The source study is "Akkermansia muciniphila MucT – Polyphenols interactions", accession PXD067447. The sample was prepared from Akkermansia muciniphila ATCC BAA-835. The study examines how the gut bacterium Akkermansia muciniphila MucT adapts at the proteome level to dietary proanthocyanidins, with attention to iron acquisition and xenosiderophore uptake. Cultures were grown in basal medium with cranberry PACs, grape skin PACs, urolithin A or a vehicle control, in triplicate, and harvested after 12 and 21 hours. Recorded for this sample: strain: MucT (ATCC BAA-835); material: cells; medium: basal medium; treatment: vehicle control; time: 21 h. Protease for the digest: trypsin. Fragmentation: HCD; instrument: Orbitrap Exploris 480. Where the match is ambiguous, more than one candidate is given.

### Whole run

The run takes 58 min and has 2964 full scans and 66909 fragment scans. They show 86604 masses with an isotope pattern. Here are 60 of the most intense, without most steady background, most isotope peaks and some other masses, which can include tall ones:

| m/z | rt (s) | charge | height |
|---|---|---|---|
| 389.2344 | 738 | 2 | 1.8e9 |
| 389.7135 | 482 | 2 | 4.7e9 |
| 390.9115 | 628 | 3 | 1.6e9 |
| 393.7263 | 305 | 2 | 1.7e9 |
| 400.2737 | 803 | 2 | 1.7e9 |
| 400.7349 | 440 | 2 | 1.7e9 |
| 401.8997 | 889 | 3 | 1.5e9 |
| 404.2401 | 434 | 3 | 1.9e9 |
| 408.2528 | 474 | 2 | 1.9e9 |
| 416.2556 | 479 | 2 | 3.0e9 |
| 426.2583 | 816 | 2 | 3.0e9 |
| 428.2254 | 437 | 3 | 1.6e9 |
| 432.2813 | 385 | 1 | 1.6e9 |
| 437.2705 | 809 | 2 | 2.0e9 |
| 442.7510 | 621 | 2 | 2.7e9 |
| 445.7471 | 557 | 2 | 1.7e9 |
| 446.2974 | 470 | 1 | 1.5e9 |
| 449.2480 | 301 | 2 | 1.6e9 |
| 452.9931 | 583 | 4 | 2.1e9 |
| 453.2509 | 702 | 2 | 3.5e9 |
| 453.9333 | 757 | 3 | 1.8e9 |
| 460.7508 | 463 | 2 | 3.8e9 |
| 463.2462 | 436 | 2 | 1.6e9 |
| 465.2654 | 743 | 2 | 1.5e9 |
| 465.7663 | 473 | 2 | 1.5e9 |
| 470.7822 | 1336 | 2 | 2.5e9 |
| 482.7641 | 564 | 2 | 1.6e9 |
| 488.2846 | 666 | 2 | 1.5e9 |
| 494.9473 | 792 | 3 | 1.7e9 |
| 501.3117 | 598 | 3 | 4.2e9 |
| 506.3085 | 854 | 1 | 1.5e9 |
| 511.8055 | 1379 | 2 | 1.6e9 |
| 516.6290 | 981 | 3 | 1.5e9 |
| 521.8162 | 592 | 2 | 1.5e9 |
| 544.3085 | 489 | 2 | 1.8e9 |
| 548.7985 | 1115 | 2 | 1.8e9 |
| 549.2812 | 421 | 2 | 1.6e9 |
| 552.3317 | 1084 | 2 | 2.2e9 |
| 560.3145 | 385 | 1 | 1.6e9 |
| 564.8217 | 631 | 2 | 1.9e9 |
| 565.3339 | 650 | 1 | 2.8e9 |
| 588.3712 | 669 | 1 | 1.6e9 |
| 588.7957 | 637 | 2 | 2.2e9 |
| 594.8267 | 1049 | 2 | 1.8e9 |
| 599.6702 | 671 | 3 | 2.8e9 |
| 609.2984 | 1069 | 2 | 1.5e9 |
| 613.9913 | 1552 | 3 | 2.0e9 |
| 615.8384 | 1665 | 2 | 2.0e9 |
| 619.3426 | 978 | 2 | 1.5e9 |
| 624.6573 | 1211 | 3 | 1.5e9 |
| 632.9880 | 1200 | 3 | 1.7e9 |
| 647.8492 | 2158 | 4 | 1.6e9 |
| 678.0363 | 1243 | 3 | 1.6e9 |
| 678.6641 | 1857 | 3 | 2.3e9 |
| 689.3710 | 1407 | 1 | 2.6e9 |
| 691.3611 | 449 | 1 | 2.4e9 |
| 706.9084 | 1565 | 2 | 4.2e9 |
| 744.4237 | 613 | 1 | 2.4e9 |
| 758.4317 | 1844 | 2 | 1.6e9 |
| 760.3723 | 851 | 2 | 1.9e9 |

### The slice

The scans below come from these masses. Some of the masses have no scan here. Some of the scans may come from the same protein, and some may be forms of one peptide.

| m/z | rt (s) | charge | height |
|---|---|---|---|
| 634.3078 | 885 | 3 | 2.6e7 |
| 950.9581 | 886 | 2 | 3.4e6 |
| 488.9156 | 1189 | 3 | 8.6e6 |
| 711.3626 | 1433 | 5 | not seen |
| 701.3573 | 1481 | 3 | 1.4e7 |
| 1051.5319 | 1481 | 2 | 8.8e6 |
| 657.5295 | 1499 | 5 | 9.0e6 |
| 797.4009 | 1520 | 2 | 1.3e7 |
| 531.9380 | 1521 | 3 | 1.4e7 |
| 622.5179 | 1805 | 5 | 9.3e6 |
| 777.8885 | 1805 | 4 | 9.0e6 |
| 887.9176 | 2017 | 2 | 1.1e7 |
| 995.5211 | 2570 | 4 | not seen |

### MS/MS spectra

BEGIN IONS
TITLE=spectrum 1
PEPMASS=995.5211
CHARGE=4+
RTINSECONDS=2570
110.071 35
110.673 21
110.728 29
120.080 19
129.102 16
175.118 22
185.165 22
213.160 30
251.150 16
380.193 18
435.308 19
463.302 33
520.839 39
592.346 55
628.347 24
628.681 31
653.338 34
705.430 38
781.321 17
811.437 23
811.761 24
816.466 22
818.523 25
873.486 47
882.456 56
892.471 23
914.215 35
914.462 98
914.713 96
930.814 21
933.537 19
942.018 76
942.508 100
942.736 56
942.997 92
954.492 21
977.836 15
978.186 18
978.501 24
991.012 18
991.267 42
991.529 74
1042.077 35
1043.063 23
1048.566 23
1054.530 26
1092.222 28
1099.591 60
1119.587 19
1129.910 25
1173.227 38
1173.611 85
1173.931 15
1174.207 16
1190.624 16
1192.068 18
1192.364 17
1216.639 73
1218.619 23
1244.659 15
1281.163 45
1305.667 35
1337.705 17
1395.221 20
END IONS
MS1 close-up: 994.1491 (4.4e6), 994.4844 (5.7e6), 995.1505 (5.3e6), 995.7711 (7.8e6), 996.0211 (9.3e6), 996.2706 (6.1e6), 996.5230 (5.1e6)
Best match: VILHELLDDAADLESFDTVHNYIAEDQIIRKGAVR - very strong
Explained peaks:
- 110.07: H immonium
- 120.08: F immonium
- 175.12: y1
- 185.17: a2
- 213.16: b2
- 251.15: int(LH)
- 380.19: int(LHE)
- 435.31: a4
- 463.30: b4
- 520.84: y9++
- 592.35: b5
- 628.35: y16+++
- 628.68: y16+++ isotope
- 653.34: b12++
- 705.43: b6
- 811.44: y21+++
- 816.47: y14++
- 818.52: b7
- 873.49: y15++
- 882.46: b16-H2O++
- 914.22: y32++++
- 914.46: y32++++ isotope
- 914.71: y32++++ 2nd isotope
- 933.54: b8
- 942.02: y16++
- 977.84: y26+++
- 991.01: prec-H2O++++
- 991.27: prec-NH3++++
- 1042.08: y18++
- 1048.57: b9
- 1054.53: y28+++
- 1092.22: y29+++
- 1099.59: y19++
- 1129.91: y30+++
- 1216.64: y21++
- 1218.62: y32+++
- 1281.16: y22++
- 1305.67: b12
- 1337.71: y23++
- 1395.22: y24++

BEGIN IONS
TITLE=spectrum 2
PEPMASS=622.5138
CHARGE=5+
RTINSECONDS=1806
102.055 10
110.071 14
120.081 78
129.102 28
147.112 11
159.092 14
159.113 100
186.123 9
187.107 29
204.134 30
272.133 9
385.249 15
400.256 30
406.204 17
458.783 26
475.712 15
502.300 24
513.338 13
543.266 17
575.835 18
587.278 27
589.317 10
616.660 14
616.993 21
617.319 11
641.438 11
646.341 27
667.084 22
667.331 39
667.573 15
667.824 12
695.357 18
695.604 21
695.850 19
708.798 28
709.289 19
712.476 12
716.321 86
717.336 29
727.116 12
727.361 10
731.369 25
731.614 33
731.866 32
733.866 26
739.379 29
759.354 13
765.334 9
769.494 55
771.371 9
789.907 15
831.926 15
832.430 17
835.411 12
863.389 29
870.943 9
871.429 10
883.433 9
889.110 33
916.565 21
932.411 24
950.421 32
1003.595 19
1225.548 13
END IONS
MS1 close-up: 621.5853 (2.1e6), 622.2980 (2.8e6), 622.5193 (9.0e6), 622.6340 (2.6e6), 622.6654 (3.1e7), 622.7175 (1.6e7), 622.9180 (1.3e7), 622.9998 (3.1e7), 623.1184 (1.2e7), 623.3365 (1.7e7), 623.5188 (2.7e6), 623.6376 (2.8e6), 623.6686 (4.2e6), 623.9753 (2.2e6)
Best match: SVGSLGGGNHFIEIAQGKEHAFLCIHSGSR - strong
Explained peaks:
- 102.06: E immonium
- 110.07: H immonium
- 120.08: F immonium
- 159.11: a2
- 187.11: b2
- 272.13: y5++
- 406.20: y4
- 543.27: y5
- 733.87: y13-H2O++
- 759.35: y7
- 771.37: y14++
- 835.41: y15++
- 870.94: y16++
- 889.11: y25+++
Probably mixed in: RDDSLEFSFGAKLPVGK/3 at m/z 622.67, with y1 147.11, y2 204.13, y4 400.26, y5 513.34, b5 587.28, b6 716.32, y8 769.49, b7 863.39, y9 916.57, b8 950.42, y10 1003.60, b11 1225.55

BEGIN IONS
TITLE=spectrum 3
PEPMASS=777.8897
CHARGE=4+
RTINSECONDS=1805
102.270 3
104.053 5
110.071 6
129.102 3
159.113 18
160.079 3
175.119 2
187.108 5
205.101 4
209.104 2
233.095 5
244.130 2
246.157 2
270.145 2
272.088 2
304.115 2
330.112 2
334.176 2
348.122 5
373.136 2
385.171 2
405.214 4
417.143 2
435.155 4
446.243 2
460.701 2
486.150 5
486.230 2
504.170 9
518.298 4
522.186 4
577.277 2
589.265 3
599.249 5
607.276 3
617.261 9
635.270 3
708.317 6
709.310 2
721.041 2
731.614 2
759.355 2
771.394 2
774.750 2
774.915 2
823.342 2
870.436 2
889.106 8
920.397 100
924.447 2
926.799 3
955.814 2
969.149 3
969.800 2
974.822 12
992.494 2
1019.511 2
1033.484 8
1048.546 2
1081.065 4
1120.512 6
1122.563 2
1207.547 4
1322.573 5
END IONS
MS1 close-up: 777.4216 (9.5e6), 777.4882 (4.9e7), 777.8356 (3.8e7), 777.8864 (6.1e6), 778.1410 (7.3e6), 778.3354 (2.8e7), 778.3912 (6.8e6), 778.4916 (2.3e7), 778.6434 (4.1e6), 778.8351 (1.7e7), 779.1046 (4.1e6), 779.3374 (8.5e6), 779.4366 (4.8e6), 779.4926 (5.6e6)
Same neutral mass as scan 2, at another charge and at about the same time. Shared peaks include that scan's b2, y7 and y25+++.
Best match: SVGSLGGGNHFIEIAQGKEHAFLCIHSGSR - strong
Explained peaks:
- 110.07: H immonium
- 159.11: a2
- 175.12: y1
- 187.11: b2
- 244.13: b3
- 759.36: y7
- 771.39: y14++
- 889.11: y25+++
- 926.80: y26+++
- 955.81: y27+++
- 974.82: y28+++
- 1019.51: y9
- 1048.55: y19++
Probably mixed in: MTDSSIPDMMAEAR/2 at m/z 777.83, with b2 233.10, y2 246.16, b3 348.12, b4 435.16, b5 522.19, y5 577.28, b6 635.27, y6 708.32, y7 823.34, y8 920.40, y9 1033.48, y10 1120.51, y11 1207.55, y12 1322.57

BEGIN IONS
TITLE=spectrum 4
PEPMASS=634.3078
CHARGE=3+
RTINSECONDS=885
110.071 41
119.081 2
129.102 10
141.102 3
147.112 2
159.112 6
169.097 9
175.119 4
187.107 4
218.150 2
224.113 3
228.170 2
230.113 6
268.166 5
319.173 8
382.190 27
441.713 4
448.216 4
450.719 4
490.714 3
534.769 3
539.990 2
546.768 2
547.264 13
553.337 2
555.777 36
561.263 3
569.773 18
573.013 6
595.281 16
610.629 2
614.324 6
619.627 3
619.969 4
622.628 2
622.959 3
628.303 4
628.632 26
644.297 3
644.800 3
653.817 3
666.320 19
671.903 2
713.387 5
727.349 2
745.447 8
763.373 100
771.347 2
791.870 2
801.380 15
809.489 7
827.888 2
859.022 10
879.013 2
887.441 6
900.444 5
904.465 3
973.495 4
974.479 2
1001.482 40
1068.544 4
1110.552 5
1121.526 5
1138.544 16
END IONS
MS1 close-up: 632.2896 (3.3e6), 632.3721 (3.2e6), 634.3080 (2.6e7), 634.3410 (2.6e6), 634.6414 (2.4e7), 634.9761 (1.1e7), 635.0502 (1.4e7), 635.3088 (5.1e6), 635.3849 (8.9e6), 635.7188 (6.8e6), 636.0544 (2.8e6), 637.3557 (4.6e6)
Best match: TQIRDVC(+71.04)NHPAFEGSR - strong
Explained peaks:
- 110.07: H immonium
- 141.10: int(PA-CO)
- 169.10: int(PA)
- 175.12: y1
- 230.11: b2
- 319.17: y3
- 382.19: y7++
- 441.71: y8-H2O++
- 448.22: y4
- 450.72: y8++
- 561.26: b9-NH3++
- 569.77: b9++
- 595.28: y5
- 614.32: b5
- 628.30: prec-H2O+++
- 628.63: prec-NH3+++
- 644.30: y11++
- 644.80: y11++ isotope
- 653.82: b11++
- 666.32: y6
- 713.39: b6
- 727.35: b12++
- 763.37: y7
- 771.35: y13-NH3++
- 791.87: b13++
- 827.89: y14-NH3++
- 887.44: b7
- 900.44: y8
- 1001.48: b8
- 1110.55: a9
- 1121.53: b9-NH3
- 1138.54: b9

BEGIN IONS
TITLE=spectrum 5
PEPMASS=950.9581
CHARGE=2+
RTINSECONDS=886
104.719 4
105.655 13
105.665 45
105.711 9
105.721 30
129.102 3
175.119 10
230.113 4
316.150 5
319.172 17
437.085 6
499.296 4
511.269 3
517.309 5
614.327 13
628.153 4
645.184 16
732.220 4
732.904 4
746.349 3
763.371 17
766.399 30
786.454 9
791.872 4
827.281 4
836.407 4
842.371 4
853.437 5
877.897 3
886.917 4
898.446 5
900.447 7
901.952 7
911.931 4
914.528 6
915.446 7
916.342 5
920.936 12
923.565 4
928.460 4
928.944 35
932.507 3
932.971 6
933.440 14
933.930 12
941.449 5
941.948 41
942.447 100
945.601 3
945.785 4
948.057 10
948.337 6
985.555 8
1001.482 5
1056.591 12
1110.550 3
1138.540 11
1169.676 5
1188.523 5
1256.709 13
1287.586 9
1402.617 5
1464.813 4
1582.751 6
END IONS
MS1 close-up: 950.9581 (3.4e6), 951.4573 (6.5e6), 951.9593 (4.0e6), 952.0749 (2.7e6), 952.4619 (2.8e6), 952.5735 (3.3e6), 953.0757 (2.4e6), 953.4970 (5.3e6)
Same neutral mass as scan 4, in a different charge state and at about the same time. Recurring here: scan 4's b2, b5, b8, b9, b13++, y1, y3 and y7.
Best match: TQIRDVC(+71.04)NHPAFEGSR - moderate
Explained peaks:
- 175.12: y1
- 230.11: b2
- 319.17: y3
- 499.30: b4
- 614.33: b5
- 746.35: y7-NH3
- 763.37: y7
- 791.87: b13++
- 836.41: y14++
- 941.95: prec-H2O++
- 942.45: prec-NH3++
- 1001.48: b8
- 1110.55: a9
- 1138.54: b9
- 1188.52: y10
- 1287.59: y11
- 1402.62: y12
- 1582.75: b13

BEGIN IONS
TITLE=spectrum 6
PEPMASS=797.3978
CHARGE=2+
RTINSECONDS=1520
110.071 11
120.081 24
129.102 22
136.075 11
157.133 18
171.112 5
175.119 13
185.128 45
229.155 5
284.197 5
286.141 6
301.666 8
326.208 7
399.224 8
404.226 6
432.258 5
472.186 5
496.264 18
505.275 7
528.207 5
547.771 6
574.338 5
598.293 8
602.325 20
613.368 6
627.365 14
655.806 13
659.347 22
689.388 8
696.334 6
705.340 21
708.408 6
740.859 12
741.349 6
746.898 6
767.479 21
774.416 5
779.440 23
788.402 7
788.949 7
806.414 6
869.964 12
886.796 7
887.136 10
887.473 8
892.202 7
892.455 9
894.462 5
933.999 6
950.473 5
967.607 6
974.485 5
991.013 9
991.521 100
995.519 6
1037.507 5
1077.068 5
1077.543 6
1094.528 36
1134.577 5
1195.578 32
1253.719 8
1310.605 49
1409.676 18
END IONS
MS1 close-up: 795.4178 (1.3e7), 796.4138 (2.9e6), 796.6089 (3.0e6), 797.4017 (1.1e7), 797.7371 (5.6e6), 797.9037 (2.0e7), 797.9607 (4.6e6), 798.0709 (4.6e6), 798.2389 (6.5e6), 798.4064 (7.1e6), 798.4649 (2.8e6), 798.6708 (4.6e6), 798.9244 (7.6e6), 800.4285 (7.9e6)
Best match: IAVDTCPDAYLKER - very strong
Explained peaks:
- 136.08: Y immonium
- 157.13: a2
- 171.11: int(AV)
- 175.12: y1
- 185.13: b2
- 284.20: b3
- 286.14: int(AVD)
- 399.22: b4
- 432.26: y3
- 496.26: y8++
- 547.77: y9++
- 598.29: y10++
- 655.81: y11++
- 696.33: y12-H2O++
- 705.34: y12++
- 708.41: y5
- 740.86: y13++
- 779.44: y6
- 788.40: prec-H2O++
- 894.46: y7
- 991.52: y8
- 1094.53: y9
- 1195.58: y10
- 1310.61: y11
- 1409.68: y12

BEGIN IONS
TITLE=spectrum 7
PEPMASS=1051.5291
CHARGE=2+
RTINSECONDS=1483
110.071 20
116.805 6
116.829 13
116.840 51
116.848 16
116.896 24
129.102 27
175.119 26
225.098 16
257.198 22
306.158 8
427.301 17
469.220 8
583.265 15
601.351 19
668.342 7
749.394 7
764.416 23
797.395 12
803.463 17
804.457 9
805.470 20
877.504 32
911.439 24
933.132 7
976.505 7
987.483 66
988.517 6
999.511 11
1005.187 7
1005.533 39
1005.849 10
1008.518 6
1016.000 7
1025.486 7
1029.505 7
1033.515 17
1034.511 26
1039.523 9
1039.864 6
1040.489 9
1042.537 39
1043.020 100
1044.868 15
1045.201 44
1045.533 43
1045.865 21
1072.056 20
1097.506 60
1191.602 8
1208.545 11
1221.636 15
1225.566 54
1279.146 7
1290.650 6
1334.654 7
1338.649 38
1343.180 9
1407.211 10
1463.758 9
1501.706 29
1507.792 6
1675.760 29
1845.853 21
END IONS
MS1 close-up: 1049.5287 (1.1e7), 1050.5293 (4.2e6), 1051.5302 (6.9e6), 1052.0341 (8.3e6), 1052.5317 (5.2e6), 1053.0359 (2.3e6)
Best match: KKGLC(+71.04)YLQGENTLNYMR - strong
Explained peaks:
- 175.12: y1
- 257.20: b2
- 306.16: y2
- 427.30: b4
- 469.22: y3
- 583.27: y4
- 601.35: b5
- 764.42: b6
- 797.40: y6
- 877.50: b7
- 911.44: y7
- 987.48: y16++
- 988.52: b8-NH3
- 1040.49: y8
- 1042.54: prec-H2O++
- 1043.02: prec-NH3++
- 1045.53: b9-NH3
- 1097.51: y9
- 1191.60: b10
- 1208.55: y10-NH3
- 1225.57: y10
- 1338.65: y11
- 1501.71: y12
- 1675.76: y13
- 1845.85: y15

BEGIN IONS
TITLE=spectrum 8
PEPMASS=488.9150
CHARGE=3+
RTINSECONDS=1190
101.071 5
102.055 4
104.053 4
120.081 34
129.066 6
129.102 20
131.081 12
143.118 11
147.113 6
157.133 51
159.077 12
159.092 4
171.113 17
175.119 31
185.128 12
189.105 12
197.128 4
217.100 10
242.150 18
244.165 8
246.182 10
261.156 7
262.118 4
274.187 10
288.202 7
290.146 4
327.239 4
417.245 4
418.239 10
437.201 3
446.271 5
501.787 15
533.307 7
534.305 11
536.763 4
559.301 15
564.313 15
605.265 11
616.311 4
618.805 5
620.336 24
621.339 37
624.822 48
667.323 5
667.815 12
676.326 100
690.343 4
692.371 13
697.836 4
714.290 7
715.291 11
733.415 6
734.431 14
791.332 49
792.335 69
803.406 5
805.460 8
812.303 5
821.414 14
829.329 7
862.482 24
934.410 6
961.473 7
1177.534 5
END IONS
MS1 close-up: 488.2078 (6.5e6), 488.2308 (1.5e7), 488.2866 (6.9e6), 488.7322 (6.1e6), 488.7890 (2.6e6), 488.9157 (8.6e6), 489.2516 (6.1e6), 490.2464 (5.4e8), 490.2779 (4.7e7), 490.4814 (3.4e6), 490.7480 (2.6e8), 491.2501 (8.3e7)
Best match: ICMDVLRTDKDR - very strong
Explained peaks:
- 104.05: M immonium
- 175.12: y1
- 189.11: a2
- 217.10: b2
- 290.15: y2
- 418.24: y3
- 501.79: y8++
- 559.30: y9++
- 624.82: y10++
- 667.32: y11-H2O++
- 667.82: y11-NH3++
- 676.33: y11++
Probably mixed in: LGALSSGLTR/2 at m/z 487.78, with b2 171.11, b3 242.15, y4 446.27, y5 533.31, y6 620.34, y7 733.42

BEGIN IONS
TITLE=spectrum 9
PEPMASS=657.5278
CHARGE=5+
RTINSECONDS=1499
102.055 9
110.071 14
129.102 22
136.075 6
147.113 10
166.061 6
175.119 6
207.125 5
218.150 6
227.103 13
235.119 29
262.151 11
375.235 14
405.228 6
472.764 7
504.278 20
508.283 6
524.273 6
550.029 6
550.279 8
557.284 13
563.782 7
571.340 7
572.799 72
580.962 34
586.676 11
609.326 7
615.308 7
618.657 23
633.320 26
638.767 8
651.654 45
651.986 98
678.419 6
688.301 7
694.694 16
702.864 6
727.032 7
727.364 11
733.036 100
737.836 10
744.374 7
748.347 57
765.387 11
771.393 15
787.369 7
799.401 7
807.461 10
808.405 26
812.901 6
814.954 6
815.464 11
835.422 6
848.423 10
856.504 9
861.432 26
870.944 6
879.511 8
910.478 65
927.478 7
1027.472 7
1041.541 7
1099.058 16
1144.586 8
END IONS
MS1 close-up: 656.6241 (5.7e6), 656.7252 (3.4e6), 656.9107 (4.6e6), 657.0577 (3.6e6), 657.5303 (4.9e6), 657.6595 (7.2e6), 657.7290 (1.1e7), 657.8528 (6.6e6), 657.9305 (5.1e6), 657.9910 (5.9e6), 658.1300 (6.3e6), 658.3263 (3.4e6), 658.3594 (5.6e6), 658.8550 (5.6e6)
Best match: ERVPSGMHARPSVHQALLDDPELDEEISR - very strong
Explained peaks:
- 102.06: a1
- 110.07: H immonium
- 175.12: y1
- 227.10: int(PE)
- 262.15: y2
- 375.24: y3
- 504.28: y4
- 557.28: b15+++
- 580.96: b16+++
- 615.31: y5-H2O
- 618.66: b17+++
- 633.32: y5
- 694.69: b19+++
- 702.86: b13++
- 733.04: b20+++
- 748.35: y6
- 765.39: b21+++
- 771.39: b14++
- 808.41: b22+++
- 835.42: b15++
- 861.43: y7
- 870.94: b16++
- 927.48: b17++
- 1041.54: b19++
- 1099.06: b20++

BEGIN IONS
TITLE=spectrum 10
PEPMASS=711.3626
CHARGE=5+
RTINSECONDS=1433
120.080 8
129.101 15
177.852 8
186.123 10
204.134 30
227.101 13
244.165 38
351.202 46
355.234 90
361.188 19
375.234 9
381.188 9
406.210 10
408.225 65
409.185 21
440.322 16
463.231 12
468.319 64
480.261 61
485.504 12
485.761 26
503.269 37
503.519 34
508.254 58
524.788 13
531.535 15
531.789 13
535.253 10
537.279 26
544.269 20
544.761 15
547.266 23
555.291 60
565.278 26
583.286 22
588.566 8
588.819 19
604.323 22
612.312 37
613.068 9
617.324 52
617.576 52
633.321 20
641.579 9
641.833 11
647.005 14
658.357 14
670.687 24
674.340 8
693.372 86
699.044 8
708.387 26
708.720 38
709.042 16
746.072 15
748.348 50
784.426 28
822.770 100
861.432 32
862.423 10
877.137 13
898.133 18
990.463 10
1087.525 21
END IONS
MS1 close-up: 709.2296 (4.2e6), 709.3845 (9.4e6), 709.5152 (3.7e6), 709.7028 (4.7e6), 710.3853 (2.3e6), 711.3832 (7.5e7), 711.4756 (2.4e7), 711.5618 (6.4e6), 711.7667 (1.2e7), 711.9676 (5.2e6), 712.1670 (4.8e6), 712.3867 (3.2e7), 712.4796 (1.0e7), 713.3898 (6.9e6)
Relative to scan 9, this peptide measures about 269.17 Da heavier. The peaks in common include scan 9's y3, y5, y6 and y7. Moved by the same mass, divided by the ion's charge: that scan's b15+++ to 647.01 (b17+++ here), b16+++ to 670.69 (b18+++ here), b17+++ to 708.39 (b19+++ here), b19+++ to 784.43 (b21+++ here), b20+++ to 822.77 (b22+++ here).
Best match: LRERVPSGMHARPSVHQALLDDPELDEEISR - strong
Explained peaks:
- 375.23: y3
- 535.25: y9-H2O++
- 544.27: y9++
- 604.32: b16+++
- 633.32: y5
- 647.01: b17+++
- 670.69: b18+++
- 708.39: b19+++
- 708.72: b19+++ isotope
- 746.07: b20+++
- 748.35: y6
- 784.43: b21+++
- 822.77: b22+++
- 861.43: y7
- 898.13: b24+++
- 990.46: y8
- 1087.53: y9

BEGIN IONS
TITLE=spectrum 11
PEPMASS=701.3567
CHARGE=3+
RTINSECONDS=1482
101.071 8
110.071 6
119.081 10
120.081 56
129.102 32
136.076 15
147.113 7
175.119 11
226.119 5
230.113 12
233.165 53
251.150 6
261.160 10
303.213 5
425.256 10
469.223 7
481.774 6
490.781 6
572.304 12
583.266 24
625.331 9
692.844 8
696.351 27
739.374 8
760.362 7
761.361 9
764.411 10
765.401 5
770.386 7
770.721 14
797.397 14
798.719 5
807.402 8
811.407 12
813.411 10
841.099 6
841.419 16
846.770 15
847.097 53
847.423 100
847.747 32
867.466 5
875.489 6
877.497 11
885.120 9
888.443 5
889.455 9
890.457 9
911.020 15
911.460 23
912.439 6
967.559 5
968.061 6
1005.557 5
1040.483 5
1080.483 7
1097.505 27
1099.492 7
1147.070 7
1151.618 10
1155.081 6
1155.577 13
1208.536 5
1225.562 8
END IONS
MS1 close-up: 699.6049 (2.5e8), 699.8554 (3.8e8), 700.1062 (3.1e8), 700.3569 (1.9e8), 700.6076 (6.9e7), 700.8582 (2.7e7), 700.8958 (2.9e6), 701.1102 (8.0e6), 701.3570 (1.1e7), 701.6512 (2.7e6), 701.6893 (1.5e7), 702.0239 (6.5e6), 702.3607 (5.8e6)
Same neutral mass as scan 7, in a different charge state and at about the same time. Shared peaks include that scan's b7, y1, y3, y4, y6, y8, y9 and y10.
Best match: KKGLC(+71.04)YLQGENTLNYMR - moderate
Explained peaks:
- 101.07: Q immonium
- 129.10: b2++
- 136.08: Y immonium
- 175.12: y1
- 469.22: y3
- 583.27: y4
- 696.35: y5
- 764.41: b6
- 797.40: y6
- 877.50: b7
- 1005.56: b8
- 1040.48: y8
- 1080.48: y9-NH3
- 1097.51: y9
- 1208.54: y10-NH3
- 1225.56: y10

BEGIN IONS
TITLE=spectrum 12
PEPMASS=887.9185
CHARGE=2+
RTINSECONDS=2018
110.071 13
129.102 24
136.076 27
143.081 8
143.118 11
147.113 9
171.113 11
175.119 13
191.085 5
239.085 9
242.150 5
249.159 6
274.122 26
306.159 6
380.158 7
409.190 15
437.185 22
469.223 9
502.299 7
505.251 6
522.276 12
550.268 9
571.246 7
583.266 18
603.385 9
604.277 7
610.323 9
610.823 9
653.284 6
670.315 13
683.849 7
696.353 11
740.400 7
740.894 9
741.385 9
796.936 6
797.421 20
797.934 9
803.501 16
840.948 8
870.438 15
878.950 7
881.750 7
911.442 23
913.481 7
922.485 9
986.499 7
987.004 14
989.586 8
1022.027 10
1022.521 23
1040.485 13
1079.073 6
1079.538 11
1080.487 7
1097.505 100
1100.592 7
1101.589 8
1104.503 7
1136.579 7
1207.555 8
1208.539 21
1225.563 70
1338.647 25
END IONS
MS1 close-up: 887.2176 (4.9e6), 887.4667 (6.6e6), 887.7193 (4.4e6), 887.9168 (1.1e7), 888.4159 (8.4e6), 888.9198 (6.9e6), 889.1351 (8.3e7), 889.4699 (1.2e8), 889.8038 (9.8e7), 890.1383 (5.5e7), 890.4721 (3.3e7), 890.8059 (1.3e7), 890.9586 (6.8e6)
Relative to scan 7, the neutral mass is about 327.22 Da lighter. The peaks in common include scan 7's y2, y3, y4, y7, y8, y9, y10 and y11. Moved by the same mass: that scan's b5 to 274.12 (b3 here), b6 to 437.19 (b4 here).
Best match: GLCYLQGENTLNYMR - very strong
Explained peaks:
- 136.08: Y immonium
- 143.12: a2
- 171.11: b2
- 175.12: y1
- 242.15: int(LQ)
- 274.12: b3
- 306.16: y2
- 409.19: a4
- 437.19: b4
- 469.22: y3
- 522.28: a5
- 550.27: b5
- 583.27: y4
- 604.28: y10-H2O++
- 696.35: y5
- 911.44: y7
- 1040.49: y8
- 1080.49: y9-NH3
- 1097.51: y9
- 1207.56: y10-H2O
- 1208.54: y10-NH3
- 1225.56: y10
- 1338.65: y11

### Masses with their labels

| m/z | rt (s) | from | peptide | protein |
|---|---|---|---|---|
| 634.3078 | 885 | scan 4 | TQIRDVC(+71.04)NHPAFEGSR | 3'-phosphate/5'-hydroxy nucleic acid ligase (B2UQK6) |
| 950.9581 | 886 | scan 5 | TQIRDVC(+71.04)NHPAFEGSR (uncertain) | 3'-phosphate/5'-hydroxy nucleic acid ligase (B2UQK6), if the peptide is right |
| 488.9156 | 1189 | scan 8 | ICMDVLRTDKDR | 3'-phosphate/5'-hydroxy nucleic acid ligase (B2UQK6) |
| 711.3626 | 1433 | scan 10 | LRERVPSGMHARPSVHQALLDDPELDEEISR | 3'-phosphate/5'-hydroxy nucleic acid ligase (B2UQK6) |
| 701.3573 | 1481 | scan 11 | KKGLC(+71.04)YLQGENTLNYMR (uncertain) | 3'-phosphate/5'-hydroxy nucleic acid ligase (B2UQK6), if the peptide is right |
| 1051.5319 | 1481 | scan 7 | KKGLC(+71.04)YLQGENTLNYMR | 3'-phosphate/5'-hydroxy nucleic acid ligase (B2UQK6) |
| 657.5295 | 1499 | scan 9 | ERVPSGMHARPSVHQALLDDPELDEEISR | 3'-phosphate/5'-hydroxy nucleic acid ligase (B2UQK6) |
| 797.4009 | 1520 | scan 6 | IAVDTCPDAYLKER | 3'-phosphate/5'-hydroxy nucleic acid ligase (B2UQK6) |
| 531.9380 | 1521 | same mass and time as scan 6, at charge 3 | IAVDTCPDAYLKER | 3'-phosphate/5'-hydroxy nucleic acid ligase (B2UQK6) |
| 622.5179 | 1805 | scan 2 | SVGSLGGGNHFIEIAQGKEHAFLCIHSGSR | 3'-phosphate/5'-hydroxy nucleic acid ligase (B2UQK6) |
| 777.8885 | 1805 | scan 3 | SVGSLGGGNHFIEIAQGKEHAFLCIHSGSR | 3'-phosphate/5'-hydroxy nucleic acid ligase (B2UQK6) |
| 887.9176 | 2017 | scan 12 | GLCYLQGENTLNYMR | 3'-phosphate/5'-hydroxy nucleic acid ligase (B2UQK6) |
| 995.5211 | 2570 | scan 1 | VILHELLDDAADLESFDTVHNYIAEDQIIRKGAVR | 3'-phosphate/5'-hydroxy nucleic acid ligase (B2UQK6) |

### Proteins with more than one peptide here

- Scans 1, 2, 3, 4, 6, 7, 8, 9, 10 and 12: 9 peptides of 3'-phosphate/5'-hydroxy nucleic acid ligase (Amuc_0909, B2UQK6). These scans cover residues 24-39, 96-138, 142-171, 184-214 and 229-263 of its 371 residues. Scans 5 and 11 may belong here too.